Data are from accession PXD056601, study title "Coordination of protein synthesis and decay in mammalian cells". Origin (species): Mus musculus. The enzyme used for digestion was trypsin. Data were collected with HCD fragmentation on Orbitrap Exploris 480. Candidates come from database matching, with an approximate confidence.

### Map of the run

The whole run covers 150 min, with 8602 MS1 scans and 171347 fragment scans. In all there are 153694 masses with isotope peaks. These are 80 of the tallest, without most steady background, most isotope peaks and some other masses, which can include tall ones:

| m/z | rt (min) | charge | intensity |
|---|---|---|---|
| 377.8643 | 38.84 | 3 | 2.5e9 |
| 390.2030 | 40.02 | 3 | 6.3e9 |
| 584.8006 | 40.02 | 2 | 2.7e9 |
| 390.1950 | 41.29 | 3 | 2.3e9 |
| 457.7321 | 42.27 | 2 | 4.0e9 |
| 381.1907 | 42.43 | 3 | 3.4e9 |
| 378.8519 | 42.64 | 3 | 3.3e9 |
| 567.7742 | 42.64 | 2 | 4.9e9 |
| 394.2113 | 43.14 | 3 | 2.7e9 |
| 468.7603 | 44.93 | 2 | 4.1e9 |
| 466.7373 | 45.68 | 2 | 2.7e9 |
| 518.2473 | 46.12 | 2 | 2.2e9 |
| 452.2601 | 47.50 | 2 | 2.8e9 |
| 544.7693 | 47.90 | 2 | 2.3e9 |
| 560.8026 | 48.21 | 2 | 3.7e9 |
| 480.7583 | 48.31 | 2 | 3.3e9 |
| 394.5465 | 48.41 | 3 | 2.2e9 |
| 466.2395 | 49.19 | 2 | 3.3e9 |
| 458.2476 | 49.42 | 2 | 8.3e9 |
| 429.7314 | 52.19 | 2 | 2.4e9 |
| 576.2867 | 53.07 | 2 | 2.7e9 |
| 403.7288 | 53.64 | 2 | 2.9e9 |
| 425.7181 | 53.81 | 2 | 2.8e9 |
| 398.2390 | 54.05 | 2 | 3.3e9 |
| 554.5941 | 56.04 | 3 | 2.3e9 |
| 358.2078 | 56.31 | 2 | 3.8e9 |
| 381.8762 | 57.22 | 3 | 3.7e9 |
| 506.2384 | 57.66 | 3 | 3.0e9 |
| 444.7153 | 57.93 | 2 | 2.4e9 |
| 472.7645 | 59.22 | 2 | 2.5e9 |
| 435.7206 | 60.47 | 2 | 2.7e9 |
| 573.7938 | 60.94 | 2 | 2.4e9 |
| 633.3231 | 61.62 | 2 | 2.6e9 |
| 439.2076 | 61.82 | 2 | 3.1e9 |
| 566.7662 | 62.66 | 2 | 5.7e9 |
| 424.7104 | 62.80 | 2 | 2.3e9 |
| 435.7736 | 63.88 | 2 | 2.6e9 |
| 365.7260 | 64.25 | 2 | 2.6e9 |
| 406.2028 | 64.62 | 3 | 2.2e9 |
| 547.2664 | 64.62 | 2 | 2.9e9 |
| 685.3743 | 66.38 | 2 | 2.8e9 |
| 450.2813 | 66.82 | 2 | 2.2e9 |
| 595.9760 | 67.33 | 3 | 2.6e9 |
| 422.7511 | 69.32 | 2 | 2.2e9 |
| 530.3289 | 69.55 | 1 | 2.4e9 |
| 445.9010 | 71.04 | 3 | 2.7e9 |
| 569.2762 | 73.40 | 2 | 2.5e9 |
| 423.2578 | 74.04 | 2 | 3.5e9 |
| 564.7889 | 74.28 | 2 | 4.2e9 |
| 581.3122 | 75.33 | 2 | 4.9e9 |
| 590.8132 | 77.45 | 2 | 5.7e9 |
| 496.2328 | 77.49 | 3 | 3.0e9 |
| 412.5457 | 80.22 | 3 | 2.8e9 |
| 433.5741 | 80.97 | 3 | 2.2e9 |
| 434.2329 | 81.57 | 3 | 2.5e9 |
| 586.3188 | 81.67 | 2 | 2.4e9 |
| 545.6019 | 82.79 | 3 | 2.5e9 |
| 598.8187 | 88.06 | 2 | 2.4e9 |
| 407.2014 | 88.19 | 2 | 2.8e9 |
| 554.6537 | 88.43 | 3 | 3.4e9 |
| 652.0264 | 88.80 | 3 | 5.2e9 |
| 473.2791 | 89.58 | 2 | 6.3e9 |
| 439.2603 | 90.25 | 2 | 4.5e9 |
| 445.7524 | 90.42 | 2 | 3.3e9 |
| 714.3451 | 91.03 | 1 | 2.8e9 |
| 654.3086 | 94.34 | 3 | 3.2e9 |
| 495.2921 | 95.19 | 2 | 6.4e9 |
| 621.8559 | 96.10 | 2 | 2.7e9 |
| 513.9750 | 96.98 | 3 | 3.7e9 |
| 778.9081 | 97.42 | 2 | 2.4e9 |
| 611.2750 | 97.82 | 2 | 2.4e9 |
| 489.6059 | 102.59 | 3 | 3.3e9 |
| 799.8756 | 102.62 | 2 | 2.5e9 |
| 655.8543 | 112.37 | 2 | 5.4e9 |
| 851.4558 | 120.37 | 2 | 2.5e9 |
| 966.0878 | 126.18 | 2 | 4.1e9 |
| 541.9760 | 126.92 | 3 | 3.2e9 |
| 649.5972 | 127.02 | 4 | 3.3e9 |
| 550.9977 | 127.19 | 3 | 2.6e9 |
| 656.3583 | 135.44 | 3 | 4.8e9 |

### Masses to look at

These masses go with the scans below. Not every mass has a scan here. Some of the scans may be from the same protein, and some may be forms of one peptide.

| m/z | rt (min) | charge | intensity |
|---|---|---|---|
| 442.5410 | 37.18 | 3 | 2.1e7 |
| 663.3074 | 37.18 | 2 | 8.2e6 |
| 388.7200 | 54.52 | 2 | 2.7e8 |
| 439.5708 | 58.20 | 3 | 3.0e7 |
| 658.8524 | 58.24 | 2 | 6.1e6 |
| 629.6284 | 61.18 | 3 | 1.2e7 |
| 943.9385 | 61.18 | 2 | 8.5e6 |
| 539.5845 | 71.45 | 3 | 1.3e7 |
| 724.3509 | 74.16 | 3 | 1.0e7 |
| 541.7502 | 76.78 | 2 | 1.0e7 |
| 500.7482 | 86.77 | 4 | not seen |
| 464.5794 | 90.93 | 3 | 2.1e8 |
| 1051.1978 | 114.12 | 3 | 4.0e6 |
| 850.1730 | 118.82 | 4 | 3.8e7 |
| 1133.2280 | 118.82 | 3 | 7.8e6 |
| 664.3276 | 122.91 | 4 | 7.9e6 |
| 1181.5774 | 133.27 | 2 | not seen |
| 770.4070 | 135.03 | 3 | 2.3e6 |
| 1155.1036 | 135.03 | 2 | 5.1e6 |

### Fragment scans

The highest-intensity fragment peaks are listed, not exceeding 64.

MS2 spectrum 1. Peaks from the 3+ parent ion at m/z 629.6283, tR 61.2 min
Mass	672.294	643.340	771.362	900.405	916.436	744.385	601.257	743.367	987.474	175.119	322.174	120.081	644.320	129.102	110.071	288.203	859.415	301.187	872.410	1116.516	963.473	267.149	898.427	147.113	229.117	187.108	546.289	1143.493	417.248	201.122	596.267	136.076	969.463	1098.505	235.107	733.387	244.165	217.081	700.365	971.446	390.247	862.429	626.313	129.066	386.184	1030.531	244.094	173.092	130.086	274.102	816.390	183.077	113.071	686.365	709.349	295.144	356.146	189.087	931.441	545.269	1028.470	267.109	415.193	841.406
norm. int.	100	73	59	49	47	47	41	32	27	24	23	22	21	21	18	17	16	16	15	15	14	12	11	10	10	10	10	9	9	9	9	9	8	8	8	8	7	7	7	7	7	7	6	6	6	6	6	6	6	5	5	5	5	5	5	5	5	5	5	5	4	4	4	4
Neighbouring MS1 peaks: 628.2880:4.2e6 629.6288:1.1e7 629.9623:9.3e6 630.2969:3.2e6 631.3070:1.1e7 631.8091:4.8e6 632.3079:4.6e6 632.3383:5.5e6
Ion assignments:
175.12 → y1+ +R
288.20 → y2+ +L
417.25 → y3+ +E
546.29 → y4+ +E
643.34 → y5+ +P
322.17 → y5++
744.39 → y6+ +T
859.42 → y7+ +D
916.44 → y8+ +G
987.47 → y9+ +A
1116.52 → y10+ +E
415.19 → b3+ +REE
601.26 → b5+ +GE
672.29 → b6+ +A
771.36 → b7+ +V
386.18 → b7++
900.41 → b8+ +E
971.45 → b9+ +A
1028.47 → b10+ +G
1143.49 → b11+ +D
626.31 → y5-NH3+
841.41 → y7-H2O+
898.43 → y8-H2O+
969.46 → y9-H2O+
1098.51 → y10-H2O+
743.37 → a7+
872.41 → a8+
129.07 → internal AG
189.09 → internal DT-CO
201.12 → internal VE-CO
217.08 → internal DT
229.12 → internal VE
244.09 → internal AGD
274.10 → internal GDT
356.15 → internal PEE
Match: REEGEAVEAGDTPEELR
Assignment confidence: 0.99
Other candidates: none close
From: Tyrosine-protein phosphatase non-receptor type 23 (Ptpn23, Q6PB44)

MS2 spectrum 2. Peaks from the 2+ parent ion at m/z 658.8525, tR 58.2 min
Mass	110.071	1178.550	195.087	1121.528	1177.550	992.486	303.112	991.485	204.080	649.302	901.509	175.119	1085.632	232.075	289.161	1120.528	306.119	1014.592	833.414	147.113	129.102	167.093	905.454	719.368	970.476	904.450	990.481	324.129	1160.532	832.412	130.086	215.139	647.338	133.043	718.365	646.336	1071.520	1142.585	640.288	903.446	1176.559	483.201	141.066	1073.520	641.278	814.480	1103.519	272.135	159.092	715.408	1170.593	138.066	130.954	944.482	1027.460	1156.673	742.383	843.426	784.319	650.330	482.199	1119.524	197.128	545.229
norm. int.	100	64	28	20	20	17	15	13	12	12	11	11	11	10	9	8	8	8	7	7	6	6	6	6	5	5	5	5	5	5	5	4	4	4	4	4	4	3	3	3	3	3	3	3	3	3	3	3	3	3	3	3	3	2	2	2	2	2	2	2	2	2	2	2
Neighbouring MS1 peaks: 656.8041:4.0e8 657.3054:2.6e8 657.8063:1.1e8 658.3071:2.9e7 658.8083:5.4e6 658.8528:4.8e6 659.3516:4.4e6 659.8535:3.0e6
Ion assignments:
147.11 → y1+ +K
715.41 → y6+
814.48 → y7+ +V
901.51 → y8+ +S
1014.59 → y9+ +L
1085.63 → y10+ +A
1156.67 → y11+ +A
232.08 → b2+ +C(cam)A
303.11 → b3+ +A
970.48 → b9+
1071.52 → b10+ +T
1170.59 → b11+ +V
129.10 → y1-H2O+
130.09 → y1-NH3+
133.04 → a1+
204.08 → a2+
Match: C(cam)AALSVRPDTVK
Assignment confidence: 0.99
Other candidates: none close
From: Tyrosine-protein phosphatase non-receptor type 23 (Ptpn23, Q6PB44)

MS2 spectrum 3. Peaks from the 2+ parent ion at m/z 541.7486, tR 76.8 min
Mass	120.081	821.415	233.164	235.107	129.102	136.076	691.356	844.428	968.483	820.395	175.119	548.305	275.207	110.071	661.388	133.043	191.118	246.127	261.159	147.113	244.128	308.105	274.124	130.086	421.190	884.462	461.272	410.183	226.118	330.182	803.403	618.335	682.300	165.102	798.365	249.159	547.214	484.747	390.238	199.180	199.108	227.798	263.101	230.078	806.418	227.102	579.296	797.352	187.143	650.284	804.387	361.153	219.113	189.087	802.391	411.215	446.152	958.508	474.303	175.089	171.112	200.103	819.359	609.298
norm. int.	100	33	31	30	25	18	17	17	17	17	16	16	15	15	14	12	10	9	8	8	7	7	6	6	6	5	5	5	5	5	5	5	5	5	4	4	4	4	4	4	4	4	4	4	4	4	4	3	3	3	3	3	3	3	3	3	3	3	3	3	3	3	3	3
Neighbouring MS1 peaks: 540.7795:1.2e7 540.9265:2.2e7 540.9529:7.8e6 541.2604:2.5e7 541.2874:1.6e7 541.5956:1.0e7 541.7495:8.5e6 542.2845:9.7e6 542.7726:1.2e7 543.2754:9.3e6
Ion assignments:
175.12 → y1+ +R
474.30 → y4+ +SVL
691.36 → y6+ +GC(cam)
820.40 → y7+ +E
263.10 → b2+ +DF
802.39 → y7-H2O+
235.11 → a2+
120.08 → F immonium
133.04 → C(cam) immonium
Match: DFEGC(cam)SVLR
Assignment confidence: 0.98
Other candidates: none close
From: Tyrosine-protein phosphatase non-receptor type 23 (Ptpn23, Q6PB44)

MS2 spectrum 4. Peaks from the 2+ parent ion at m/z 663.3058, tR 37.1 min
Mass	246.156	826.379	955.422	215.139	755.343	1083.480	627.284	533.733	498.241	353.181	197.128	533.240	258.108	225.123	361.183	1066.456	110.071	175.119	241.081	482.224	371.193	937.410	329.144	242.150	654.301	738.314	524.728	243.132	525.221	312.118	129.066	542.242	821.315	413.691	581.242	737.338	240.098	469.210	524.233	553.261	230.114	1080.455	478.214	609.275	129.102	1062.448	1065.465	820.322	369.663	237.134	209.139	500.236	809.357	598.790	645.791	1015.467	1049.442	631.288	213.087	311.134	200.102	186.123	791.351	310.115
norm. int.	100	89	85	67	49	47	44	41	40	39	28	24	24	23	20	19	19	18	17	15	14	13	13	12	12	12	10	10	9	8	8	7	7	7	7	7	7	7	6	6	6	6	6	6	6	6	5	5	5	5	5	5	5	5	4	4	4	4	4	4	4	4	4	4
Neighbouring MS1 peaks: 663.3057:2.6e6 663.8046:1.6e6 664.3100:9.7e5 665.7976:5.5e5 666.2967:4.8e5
Ion assignments:
175.12 → y1+ +R
246.16 → y2+ +A
361.18 → y3+ +D
498.24 → y4+ +H
627.28 → y5+ +E
755.34 → y6+ +Q
826.38 → y7+ +A
413.69 → y7++
955.42 → y8+ +E
478.21 → y8++
1083.48 → y9+ +Q
542.24 → y9++
598.79 → y10++ +L
243.13 → b2+ +EL
371.19 → b3+ +Q
500.24 → b4+ +E
1080.46 → b9+
609.28 → y5-H2O+
737.34 → y6-H2O+
738.31 → y6-NH3+
369.66 → y6-NH3++
809.36 → y7-NH3+
937.41 → y8-H2O+
469.21 → y8-H2O++
1065.47 → y9-H2O+
1066.46 → y9-NH3+
533.24 → y9-H2O++
533.73 → y9-NH3++
225.12 → b2-H2O+
353.18 → b3-H2O+
482.22 → b4-H2O+
553.26 → b5-H2O+
1062.45 → b9-H2O+
215.14 → a2+
654.30 → parent-H2O++
200.10 → internal AQ
230.11 → internal QE-CO
240.10 → internal QE-H2O
242.15 → internal LQ
258.11 → internal QE
311.13 → internal QEA-H2O
329.14 → internal QEA
110.07 → H immonium
Match: ELQEAQEHDAR
Assignment confidence: 0.99
Other candidates: none close
From: Tyrosine-protein phosphatase non-receptor type 23 (Ptpn23, Q6PB44)

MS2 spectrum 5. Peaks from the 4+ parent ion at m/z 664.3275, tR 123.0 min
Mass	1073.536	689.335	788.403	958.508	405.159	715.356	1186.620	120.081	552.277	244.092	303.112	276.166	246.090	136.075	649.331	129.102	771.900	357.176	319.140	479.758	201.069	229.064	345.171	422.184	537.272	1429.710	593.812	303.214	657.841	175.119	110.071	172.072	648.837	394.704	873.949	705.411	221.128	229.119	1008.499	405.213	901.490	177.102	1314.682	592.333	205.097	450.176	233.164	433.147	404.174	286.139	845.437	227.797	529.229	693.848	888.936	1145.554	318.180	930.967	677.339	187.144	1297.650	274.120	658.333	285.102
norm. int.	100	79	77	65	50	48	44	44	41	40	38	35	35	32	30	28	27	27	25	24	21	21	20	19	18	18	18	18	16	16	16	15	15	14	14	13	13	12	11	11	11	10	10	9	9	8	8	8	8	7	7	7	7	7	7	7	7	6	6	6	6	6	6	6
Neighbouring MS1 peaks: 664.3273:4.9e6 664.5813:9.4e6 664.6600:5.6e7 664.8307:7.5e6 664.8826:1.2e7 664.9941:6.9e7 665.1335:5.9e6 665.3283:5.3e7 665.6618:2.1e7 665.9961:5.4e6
Ion assignments:
175.12 → y1+ +R
303.21 → y2+ +K
677.34 → y6+
1008.50 → y9+ +SML
1145.55 → y10+ +H
693.85 → y13++ +GAL
1073.54 → y19-NH3++
110.07 → H immonium
136.08 → Y immonium
Match: YEQAC(cam)ILYNLGALHSMLGAMDKR
Assignment confidence: 0.90
Other candidates: none close
From: Tyrosine-protein phosphatase non-receptor type 23 (Ptpn23, Q6PB44)
Likely interfering peptide: MNGFIDQIDGIVHFETR/3 at m/z 664.66, with b2+ 246.09, y2+ 276.17, b3+ 303.11, y4+ 552.28, y5+ 689.34, y6+ 788.40, y7+ 901.49, y8+ 958.51, y10+ 1186.62, y11+ 1314.68, y12+ 1429.71

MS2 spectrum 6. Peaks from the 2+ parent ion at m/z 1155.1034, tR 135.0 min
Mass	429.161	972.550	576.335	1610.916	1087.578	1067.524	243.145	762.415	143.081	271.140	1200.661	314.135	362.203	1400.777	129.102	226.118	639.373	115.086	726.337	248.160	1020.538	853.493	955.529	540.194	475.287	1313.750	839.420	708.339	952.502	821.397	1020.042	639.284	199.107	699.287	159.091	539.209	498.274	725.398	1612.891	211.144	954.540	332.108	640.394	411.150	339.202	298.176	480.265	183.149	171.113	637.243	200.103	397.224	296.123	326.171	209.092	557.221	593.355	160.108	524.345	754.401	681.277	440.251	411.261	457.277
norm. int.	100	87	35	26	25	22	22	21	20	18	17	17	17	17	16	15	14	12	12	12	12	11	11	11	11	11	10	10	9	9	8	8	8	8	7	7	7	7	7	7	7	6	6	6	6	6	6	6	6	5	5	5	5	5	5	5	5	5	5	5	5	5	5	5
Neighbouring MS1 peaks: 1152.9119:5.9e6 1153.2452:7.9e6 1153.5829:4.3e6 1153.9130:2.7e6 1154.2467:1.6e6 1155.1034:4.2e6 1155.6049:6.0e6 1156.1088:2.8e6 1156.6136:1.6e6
Ion assignments:
248.16 → y2+ +KT
362.20 → y3+ +N
475.29 → y4+ +L
576.34 → y5+ +T
762.42 → y6+ +W
972.55 → y8+ +PL
1087.58 → y9+ +D
1200.66 → y10+ +L
1313.75 → y11+ +L
1400.78 → y12+ +S
1610.92 → y14+ +PL
1020.04 → y18++
143.08 → b2+ +AA
271.14 → b3+ +Q
699.29 → b7+
457.28 → y4-H2O+
954.54 → y8-H2O+
955.53 → y8-NH3+
681.28 → b7-H2O+
115.09 → a2+
243.15 → a3+
171.11 → internal PT-CO
183.15 → internal PL-CO
199.11 → internal PT
200.10 → internal AQ
211.14 → internal PL
226.12 → internal QP
296.12 → internal PTD-H2O
298.18 → internal PLS
314.14 → internal PTD
326.17 → internal DPL
332.11 → internal TDD
397.22 → internal PLW
411.26 → internal PLSL
429.16 → internal PTDD
498.27 → internal PLWT
524.35 → internal PLSLL
639.37 → internal PLSLLD
725.40 → internal PLWTLN
159.09 → W immonium
1020.54 → y18++ isotope
Match: AAQPTDDPLSLLDPLWTLNKT
Assignment confidence: 0.99
Other candidates: none close
From: Tyrosine-protein phosphatase non-receptor type 23 (Ptpn23, Q6PB44)

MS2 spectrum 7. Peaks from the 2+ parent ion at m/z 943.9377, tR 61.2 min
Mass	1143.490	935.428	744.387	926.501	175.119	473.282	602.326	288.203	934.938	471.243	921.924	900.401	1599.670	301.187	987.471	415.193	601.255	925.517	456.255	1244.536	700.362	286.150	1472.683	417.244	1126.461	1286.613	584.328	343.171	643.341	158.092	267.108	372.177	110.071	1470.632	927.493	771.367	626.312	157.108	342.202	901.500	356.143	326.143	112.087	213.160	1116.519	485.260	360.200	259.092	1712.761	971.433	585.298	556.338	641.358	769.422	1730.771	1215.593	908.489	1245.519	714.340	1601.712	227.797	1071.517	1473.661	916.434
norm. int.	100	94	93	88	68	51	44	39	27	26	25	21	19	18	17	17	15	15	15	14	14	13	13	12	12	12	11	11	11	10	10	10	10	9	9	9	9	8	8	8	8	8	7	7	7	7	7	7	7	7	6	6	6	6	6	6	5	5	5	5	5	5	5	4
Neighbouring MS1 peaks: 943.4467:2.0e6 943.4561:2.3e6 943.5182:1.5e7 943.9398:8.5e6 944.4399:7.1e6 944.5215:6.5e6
The same neutral mass as scan 1, at another charge and at about the same time. The peaks in common include scan 1's y1+, y2+, y3+, y5+, y6+, y8+, y9+ and y10+.
Ion assignments:
175.12 → y1+ +R
288.20 → y2+ +L
417.24 → y3+ +E
643.34 → y5+ +PE
744.39 → y6+ +T
916.43 → y8+ +GD
987.47 → y9+ +A
1116.52 → y10+ +E
1215.59 → y11+ +V
1286.61 → y12+ +A
1472.68 → y14+ +GE
1601.71 → y15+ +E
1730.77 → y16+ +E
286.15 → b2+ +RE
415.19 → b3+ +E
601.26 → b5+ +GE
771.37 → b7+ +AV
900.40 → b8+ +E
971.43 → b9+ +A
1143.49 → b11+ +GD
1244.54 → b12+ +T
1470.63 → b14+ +PE
1599.67 → b15+ +E
1712.76 → b16+ +L
157.11 → y1-H2O+
158.09 → y1-NH3+
626.31 → y5-NH3+
1126.46 → b11-NH3+
934.94 → parent-H2O++
935.43 → parent-NH3++
259.09 → internal EE
356.14 → internal PEE
372.18 → internal EEL
112.09 → R-NH3 immonium
Match: REEGEAVEAGDTPEELR
Assignment confidence: 0.99
Other candidates: none close
From: Tyrosine-protein phosphatase non-receptor type 23 (Ptpn23, Q6PB44)

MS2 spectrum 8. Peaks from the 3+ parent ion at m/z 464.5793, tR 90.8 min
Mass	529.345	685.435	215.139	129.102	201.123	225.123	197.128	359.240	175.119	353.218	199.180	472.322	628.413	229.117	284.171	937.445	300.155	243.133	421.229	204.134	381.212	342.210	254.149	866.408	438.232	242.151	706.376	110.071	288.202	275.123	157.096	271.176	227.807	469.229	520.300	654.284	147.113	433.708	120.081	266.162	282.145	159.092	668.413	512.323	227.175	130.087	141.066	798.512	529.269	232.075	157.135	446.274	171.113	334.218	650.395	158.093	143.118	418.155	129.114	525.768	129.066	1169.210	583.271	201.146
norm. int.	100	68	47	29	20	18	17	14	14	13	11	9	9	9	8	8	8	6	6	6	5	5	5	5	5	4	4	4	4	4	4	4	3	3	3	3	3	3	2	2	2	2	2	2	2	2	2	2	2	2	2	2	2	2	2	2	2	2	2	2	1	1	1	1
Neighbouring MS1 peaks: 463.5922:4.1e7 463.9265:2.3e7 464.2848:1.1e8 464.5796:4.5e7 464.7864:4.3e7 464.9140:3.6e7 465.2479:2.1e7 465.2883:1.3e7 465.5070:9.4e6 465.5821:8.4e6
Ion assignments:
147.11 → y1+ +K
284.17 → y2+ +H
421.23 → y3+ +H
520.30 → y4+ +V
706.38 → y5+ +W
866.41 → y6+ +C(cam)
433.71 → y6++
937.45 → y7+ +A
469.23 → y7++
525.77 → y8++ +I
227.18 → b2+ +IL
129.10 → y1-H2O+
130.09 → y1-NH3+
266.16 → y2-H2O+
199.18 → a2+
110.07 → H immonium
159.09 → W immonium
Match: ILDIAC(cam)WVHHK
Assignment confidence: 0.90
Other candidates: none close
From: Cathepsin D (Ctsd, P18242)
Likely interfering peptide: ELGVGLALR/2 at m/z 464.28, with y1+ 175.12, b2+ 243.13, y2+ 288.20, b3+ 300.16, y3+ 359.24, y4+ 472.32, y5+ 529.35, y6+ 628.41, y7+ 685.44

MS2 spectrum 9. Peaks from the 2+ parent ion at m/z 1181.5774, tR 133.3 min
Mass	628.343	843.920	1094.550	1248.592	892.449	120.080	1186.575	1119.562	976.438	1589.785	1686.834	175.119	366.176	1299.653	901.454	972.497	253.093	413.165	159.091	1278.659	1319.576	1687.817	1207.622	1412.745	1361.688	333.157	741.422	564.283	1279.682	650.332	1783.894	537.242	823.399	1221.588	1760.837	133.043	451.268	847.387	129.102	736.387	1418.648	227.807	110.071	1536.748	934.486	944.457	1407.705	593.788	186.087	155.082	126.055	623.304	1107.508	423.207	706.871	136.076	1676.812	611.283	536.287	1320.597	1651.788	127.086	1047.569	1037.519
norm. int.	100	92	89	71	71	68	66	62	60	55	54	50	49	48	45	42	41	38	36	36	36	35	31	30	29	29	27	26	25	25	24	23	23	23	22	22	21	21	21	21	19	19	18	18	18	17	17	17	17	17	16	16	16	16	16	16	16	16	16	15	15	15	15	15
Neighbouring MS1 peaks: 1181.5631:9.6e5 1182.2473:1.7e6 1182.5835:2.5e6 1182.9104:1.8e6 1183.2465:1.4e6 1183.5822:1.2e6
Ion assignments:
1319.58 → y11+
1418.65 → y12+ +V
1760.84 → y15+ +QTL
129.10 → y1-H2O+
136.08 → Y immonium
159.09 → W immonium
Match: WNSTLQTLVASYEAYEDLMK
Assignment confidence: 0.60
Other candidates: VSDSSLSPEKFTQVEC(cam)QHKR - 0.15
The evidence is split between these peptides.
From: Tyrosine-protein phosphatase non-receptor type 23 (Ptpn23, Q6PB44), if the peptide is right
Likely interfering peptide: DHLPTPGEEPLILMC(cam)GPPPMIQFAC(cam)LPNLER/3 at m/z 1181.58, with y1+ 175.12, b2+ 253.09, b3+ 366.18, y5+ 628.34, y6+ 741.42, y7+ 901.45, y8+ 972.50, b9+ 976.44, y9+ 1119.56, b11+ 1186.58, b12+ 1299.65, b13+ 1412.75

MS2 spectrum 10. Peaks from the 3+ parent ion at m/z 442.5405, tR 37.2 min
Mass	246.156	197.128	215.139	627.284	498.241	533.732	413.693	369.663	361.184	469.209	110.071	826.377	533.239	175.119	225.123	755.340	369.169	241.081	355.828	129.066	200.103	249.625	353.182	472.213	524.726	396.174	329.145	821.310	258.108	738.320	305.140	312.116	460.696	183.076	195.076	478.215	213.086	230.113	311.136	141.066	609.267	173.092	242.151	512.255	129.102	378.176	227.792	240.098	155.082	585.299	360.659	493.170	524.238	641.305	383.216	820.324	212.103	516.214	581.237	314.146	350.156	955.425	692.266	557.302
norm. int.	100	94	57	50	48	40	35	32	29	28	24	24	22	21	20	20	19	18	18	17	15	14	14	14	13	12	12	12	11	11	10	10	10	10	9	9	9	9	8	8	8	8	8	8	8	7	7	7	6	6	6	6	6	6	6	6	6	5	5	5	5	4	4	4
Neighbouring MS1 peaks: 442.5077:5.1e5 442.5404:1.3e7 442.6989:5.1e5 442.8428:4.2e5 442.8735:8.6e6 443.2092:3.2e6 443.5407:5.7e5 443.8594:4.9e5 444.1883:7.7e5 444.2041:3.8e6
Same neutral mass as scan 4, in a different charge state and at about the same time. The peaks in common include scan 4's y3+, y4+, y5+, y6+, y7+, y7++, y8+ and y8++.
Ion assignments:
175.12 → y1+ +R
246.16 → y2+ +A
361.18 → y3+ +D
498.24 → y4+ +H
249.63 → y4++
627.28 → y5+ +E
314.15 → y5++
755.34 → y6+ +Q
378.18 → y6++
826.38 → y7+ +A
413.69 → y7++
955.43 → y8+ +E
478.22 → y8++
305.14 → y5-H2O++
738.32 → y6-NH3+
369.17 → y6-H2O++
369.66 → y6-NH3++
469.21 → y8-H2O++
533.24 → y9-H2O++
533.73 → y9-NH3++
225.12 → b2-H2O+
353.18 → b3-H2O+
215.14 → a2+
200.10 → internal AQ
230.11 → internal QE-CO
240.10 → internal QE-H2O
242.15 → internal LQ
258.11 → internal QE
311.14 → internal QEA-H2O
329.15 → internal QEA
110.07 → H immonium
Match: ELQEAQEHDAR
Assignment confidence: 0.98
Other candidates: none close
From: Tyrosine-protein phosphatase non-receptor type 23 (Ptpn23, Q6PB44)

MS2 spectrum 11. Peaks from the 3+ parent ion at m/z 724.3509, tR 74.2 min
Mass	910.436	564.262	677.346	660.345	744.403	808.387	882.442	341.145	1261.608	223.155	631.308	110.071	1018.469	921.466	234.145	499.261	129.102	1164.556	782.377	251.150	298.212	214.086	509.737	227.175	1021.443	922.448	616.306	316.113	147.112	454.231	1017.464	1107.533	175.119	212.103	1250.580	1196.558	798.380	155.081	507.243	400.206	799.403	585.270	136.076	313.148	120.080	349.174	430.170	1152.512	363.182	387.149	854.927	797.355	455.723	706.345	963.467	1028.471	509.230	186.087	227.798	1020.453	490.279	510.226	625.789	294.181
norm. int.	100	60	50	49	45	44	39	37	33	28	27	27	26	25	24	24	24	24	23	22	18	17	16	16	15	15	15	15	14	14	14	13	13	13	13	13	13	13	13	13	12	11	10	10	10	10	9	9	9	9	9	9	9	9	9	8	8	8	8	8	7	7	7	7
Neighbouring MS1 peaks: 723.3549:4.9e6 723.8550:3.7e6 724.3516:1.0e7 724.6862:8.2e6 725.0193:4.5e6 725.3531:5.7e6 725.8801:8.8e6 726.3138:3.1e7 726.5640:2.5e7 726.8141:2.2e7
Ion assignments:
147.11 → y1+ +K
234.15 → y2+ +S
349.17 → y3+ +D
507.24 → y5+ +GT
564.26 → y6+ +G
677.35 → y7+ +L
808.39 → y8+ +M
921.47 → y9+ +L
1107.53 → y11+ +GE
1164.56 → y12+ +G
1261.61 → y13+ +P
631.31 → y13++
499.26 → b4+
363.18 → b6++ +PE
782.38 → b7+ +G
910.44 → b8+ +Q
455.72 → b8++
1250.58 → b12+
625.79 → b12++
129.10 → y1-H2O+
882.44 → a8+
155.08 → internal PG
186.09 → internal GQ
212.10 → internal PGG
341.15 → internal PGGE
454.23 → internal PGGEL
585.27 → internal PGGELM
Match: LNRDPEGQPGGELMLGGTDSK
Assignment confidence: 0.99
Other candidates: none close
From: Cathepsin D (Ctsd, P18242)

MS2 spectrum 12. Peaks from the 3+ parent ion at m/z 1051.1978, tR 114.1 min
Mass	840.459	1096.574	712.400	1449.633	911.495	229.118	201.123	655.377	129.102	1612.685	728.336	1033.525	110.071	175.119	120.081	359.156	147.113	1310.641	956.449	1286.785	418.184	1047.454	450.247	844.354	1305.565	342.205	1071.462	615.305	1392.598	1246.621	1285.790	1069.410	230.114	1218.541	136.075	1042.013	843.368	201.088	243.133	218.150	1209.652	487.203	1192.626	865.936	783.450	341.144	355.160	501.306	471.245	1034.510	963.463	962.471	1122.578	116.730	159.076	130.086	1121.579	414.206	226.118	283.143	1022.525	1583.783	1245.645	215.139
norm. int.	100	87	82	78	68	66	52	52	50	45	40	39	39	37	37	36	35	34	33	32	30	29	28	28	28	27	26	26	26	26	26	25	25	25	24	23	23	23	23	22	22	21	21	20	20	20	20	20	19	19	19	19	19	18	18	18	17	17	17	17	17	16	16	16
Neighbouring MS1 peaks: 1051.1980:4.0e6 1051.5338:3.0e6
Ion assignments:
147.11 → y1+ +K
218.15 → y2+ +A
501.31 → y5+ +PSV
655.38 → y7+ +PG
712.40 → y8+ +G
840.46 → y10+ +GA
911.50 → y11+ +A
1096.57 → y13+ +GQ
1209.65 → y14+ +L
229.12 → b2+ +DL
342.21 → b3+ +L
471.25 → b4+ +E
844.35 → b7+ +EDE
1583.78 → b13+
129.10 → y1-H2O+
130.09 → y1-NH3+
1022.53 → y12-NH3+
1192.63 → y14-NH3+
962.47 → b16-H2O++
201.12 → a2+
226.12 → internal AGP
283.14 → internal GAGP
341.14 → internal QET-H2O
359.16 → internal QET
487.20 → internal LEED
Match: DLLEEDELQEQKLQETLGQAGAGPGPSVAK at M+1
Assignment confidence: 0.98
Other candidates: none close
From: Tyrosine-protein phosphatase non-receptor type 23 (Ptpn23, Q6PB44)

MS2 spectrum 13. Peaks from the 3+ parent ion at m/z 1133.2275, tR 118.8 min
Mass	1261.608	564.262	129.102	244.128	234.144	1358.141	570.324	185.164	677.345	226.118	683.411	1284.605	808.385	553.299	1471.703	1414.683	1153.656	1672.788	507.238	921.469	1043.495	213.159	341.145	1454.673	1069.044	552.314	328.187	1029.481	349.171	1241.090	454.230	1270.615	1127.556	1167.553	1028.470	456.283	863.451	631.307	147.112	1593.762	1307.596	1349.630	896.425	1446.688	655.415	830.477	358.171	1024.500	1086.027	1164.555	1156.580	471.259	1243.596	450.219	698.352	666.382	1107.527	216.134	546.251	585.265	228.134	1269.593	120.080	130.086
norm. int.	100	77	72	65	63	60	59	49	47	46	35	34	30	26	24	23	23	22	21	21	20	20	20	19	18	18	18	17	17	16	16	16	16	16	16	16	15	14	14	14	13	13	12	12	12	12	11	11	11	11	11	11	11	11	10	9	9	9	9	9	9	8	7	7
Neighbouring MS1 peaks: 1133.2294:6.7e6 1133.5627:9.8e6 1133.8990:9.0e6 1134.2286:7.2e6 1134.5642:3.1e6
Compared with scan 11, the neutral mass is about 1226.63 Da heavier. Recurring here: that scan's y6+, y7+, y8+, y9+, y11+, y12+, y13+ and y13++. Shifted by that mass, divided by the ion's charge: that scan's b8++ to 1069.04 (b18++ here).
Ion assignments:
147.11 → y1+ +K
234.14 → y2+ +S
349.17 → y3+ +D
450.22 → y4+ +T
507.24 → y5+ +G
564.26 → y6+ +G
677.35 → y7+ +L
808.39 → y8+ +M
921.47 → y9+ +L
1107.53 → y11+ +GE
1164.56 → y12+ +G
1261.61 → y13+ +P
631.31 → y13++
1446.69 → y15+ +GQ
1672.79 → y17+ +PE
1029.48 → y20++ +NRD
1086.03 → y21++ +L
1167.55 → y22++ +Y
1241.09 → y23++ +F
1284.61 → y24++ +S
1358.14 → y25++ +F
1414.68 → y26++ +I
1471.70 → y27++ +N
213.16 → b2+ +LV
328.19 → b3+ +D
456.28 → b4+ +K
570.32 → b5+ +N
683.41 → b6+ +I
830.48 → b7+ +F
863.45 → b14++
1069.04 → b18++
129.10 → y1-H2O+
130.09 → y1-NH3+
216.13 → y2-H2O+
546.25 → y6-H2O+
1243.60 → y13-H2O+
1349.63 → y25-NH3++
552.31 → b5-H2O+
553.30 → b5-NH3+
666.38 → b6-NH3+
185.16 → a2+
655.42 → a6+
1127.56 → parent-NH3+++
226.12 → internal QP
228.13 → internal NI
244.13 → internal DK
341.15 → internal PGGE
358.17 → internal DKN
454.23 → internal PGGEL
471.26 → internal DKNI
120.08 → F immonium
Match: LVDKNIFSFYLNRDPEGQPGGELMLGGTDSK
Assignment confidence: 0.99
Other candidates: none close
From: Cathepsin D (Ctsd, P18242)

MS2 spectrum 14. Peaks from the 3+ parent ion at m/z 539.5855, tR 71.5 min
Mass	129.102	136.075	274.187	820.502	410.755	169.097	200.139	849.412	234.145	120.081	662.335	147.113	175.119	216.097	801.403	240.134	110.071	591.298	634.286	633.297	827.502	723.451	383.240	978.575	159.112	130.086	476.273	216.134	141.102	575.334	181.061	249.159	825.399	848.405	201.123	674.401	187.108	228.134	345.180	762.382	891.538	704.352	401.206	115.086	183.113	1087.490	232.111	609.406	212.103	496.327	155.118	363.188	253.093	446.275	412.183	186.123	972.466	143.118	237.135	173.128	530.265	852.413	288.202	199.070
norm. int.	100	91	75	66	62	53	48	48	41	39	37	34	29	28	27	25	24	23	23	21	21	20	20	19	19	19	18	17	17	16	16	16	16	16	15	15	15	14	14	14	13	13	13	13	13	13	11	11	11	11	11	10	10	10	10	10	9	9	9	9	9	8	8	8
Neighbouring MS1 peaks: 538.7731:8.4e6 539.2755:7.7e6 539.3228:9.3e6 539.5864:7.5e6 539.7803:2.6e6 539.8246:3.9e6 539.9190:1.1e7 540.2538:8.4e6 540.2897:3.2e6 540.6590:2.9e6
Ion assignments:
147.11 → y1+ +K
234.15 → y2+ +S
363.19 → y3+ +E
476.27 → y4+ +L
591.30 → y5+ +D
662.34 → y6+ +A
825.40 → y7+ +Y
972.47 → y8+ +F
1087.49 → y9+ +D
216.10 → b2+ +SQ
129.10 → y1-H2O+
130.09 → y1-NH3+
216.13 → y2-H2O+
345.18 → y3-H2O+
199.07 → b2-NH3+
120.08 → F immonium
136.08 → Y immonium
Match: SQEGKDFYADLESK
Assignment confidence: 0.99
Other candidates: none close
From: Tyrosine-protein phosphatase non-receptor type 23 (Ptpn23, Q6PB44)
Likely interfering peptide: VSAPNLLHVK/2 at m/z 539.32, with b2+ 187.11, y3+ 383.24, y4+ 496.33, y5+ 609.41, y6+ 723.45, y7+ 820.50, y8+ 891.54, y9+ 978.58

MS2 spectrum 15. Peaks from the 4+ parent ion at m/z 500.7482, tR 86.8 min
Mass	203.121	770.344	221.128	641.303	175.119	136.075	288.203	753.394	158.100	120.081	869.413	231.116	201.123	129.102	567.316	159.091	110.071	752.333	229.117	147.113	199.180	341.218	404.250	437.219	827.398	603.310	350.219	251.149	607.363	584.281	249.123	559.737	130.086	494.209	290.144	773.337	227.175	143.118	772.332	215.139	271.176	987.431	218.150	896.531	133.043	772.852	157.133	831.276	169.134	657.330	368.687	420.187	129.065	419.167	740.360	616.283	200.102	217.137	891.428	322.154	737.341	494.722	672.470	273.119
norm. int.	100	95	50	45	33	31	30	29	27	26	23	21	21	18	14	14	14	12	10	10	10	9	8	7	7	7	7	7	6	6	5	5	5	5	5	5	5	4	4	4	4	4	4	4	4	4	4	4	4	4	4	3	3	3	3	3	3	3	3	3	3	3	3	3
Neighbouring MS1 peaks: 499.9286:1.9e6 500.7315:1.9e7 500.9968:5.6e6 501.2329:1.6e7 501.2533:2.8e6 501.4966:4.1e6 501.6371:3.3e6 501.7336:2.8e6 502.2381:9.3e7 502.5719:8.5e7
Ion assignments:
147.11 → y1+ +K
891.43 → y7+
657.33 → y10++ +WVH
737.34 → y11++ +C(cam)
772.85 → y12++ +A
227.18 → b2+ +IL
869.41 → b14++
129.10 → y1-H2O+
130.09 → y1-NH3+
368.69 → y6-H2O++
437.22 → y7-H2O++
199.18 → a2+
110.07 → H immonium
133.04 → C(cam) immonium
136.08 → Y immonium
159.09 → W immonium
Match: ILDIAC(cam)WVHHKYNSDK at M+1
Assignment confidence: 0.75
Other candidates: none close
From: Cathepsin D (Ctsd, P18242), if the peptide is right

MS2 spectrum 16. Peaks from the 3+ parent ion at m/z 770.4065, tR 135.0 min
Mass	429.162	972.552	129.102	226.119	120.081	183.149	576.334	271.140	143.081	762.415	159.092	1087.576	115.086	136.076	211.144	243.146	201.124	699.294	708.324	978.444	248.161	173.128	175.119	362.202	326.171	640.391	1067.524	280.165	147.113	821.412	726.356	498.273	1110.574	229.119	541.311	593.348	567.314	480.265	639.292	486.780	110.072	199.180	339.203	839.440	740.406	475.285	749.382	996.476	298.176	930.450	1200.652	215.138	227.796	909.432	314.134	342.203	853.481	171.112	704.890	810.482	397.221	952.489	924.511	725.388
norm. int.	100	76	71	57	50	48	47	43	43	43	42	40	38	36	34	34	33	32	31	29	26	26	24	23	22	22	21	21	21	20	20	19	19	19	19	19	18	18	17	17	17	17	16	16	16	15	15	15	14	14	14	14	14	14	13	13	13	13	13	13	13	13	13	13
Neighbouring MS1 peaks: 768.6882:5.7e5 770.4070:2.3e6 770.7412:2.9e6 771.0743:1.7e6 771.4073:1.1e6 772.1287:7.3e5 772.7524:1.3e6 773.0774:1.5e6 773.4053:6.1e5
Same neutral mass as scan 6, in a different charge state and at about the same time. Shared peaks include scan 6's y2+, y3+, y4+, y5+, y6+, y8+, y9+ and y10+.
Ion assignments:
248.16 → y2+ +KT
362.20 → y3+ +N
475.29 → y4+ +L
576.33 → y5+ +T
762.42 → y6+ +W
972.55 → y8+ +PL
486.78 → y8++
1087.58 → y9+ +D
1200.65 → y10+ +L
143.08 → b2+ +AA
271.14 → b3+ +Q
699.29 → b7+
909.43 → b9+ +PL
1110.57 → y20-H2O++
978.44 → b10-H2O+
115.09 → a2+
243.15 → a3+
280.17 → internal PLS-H2O
298.18 → internal PLS
314.13 → internal PTD
326.17 → internal DPL
342.20 → internal LLD
397.22 → internal PLW
429.16 → internal PTDD
498.27 → internal PLWT
159.09 → W immonium
Match: AAQPTDDPLSLLDPLWTLNKT
Assignment confidence: 0.99
Other candidates: none close
From: Tyrosine-protein phosphatase non-receptor type 23 (Ptpn23, Q6PB44)

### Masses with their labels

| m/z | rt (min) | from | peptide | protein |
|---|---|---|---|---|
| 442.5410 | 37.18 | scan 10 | ELQEAQEHDAR | Ptpn23 |
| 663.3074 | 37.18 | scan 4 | ELQEAQEHDAR | Ptpn23 |
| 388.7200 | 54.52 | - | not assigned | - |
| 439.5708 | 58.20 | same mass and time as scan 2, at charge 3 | C(cam)AALSVRPDTVK | Ptpn23 |
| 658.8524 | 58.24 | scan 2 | C(cam)AALSVRPDTVK | Ptpn23 |
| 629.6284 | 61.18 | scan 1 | REEGEAVEAGDTPEELR | Ptpn23 |
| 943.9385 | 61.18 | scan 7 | REEGEAVEAGDTPEELR | Ptpn23 |
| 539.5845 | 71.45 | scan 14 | SQEGKDFYADLESK | Ptpn23 |
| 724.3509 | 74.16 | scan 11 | LNRDPEGQPGGELMLGGTDSK | Ctsd |
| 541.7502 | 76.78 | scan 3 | DFEGC(cam)SVLR | Ptpn23 |
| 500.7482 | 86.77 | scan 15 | ILDIAC(cam)WVHHKYNSDK at M+1 (uncertain) | Ctsd, if the peptide is right |
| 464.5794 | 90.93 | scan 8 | ILDIAC(cam)WVHHK | Ctsd |
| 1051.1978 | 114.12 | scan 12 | DLLEEDELQEQKLQETLGQAGAGPGPSVAK at M+1 | Ptpn23 |
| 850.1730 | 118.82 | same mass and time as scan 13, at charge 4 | LVDKNIFSFYLNRDPEGQPGGELMLGGTDSK | Ctsd |
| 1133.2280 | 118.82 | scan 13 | LVDKNIFSFYLNRDPEGQPGGELMLGGTDSK | Ctsd |
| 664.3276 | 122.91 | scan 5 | YEQAC(cam)ILYNLGALHSMLGAMDKR | Ptpn23 |
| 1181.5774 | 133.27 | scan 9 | WNSTLQTLVASYEAYEDLMK (uncertain) | Ptpn23, if the peptide is right |
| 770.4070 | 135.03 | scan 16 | AAQPTDDPLSLLDPLWTLNKT | Ptpn23 |
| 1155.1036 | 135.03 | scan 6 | AAQPTDDPLSLLDPLWTLNKT | Ptpn23 |

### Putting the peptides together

- Scans 1, 2, 3, 4, 5, 6, 7, 10, 12, 14 and 16: 8 peptides of Tyrosine-protein phosphatase non-receptor type 23 (Ptpn23, Q6PB44). These scans cover residues 61-69, 112-134, 425-436, 461-490, 674-687, 733-749, 1253-1263 and 1672-1692 of its 1692 residues. Scan 9 may belong here too.
- Scans 8, 11 and 13: 3 peptides of Cathepsin D (Ctsd, P18242). These scans cover residues 112-122 and 221-251 of its 410 residues. Scan 15 may belong here too.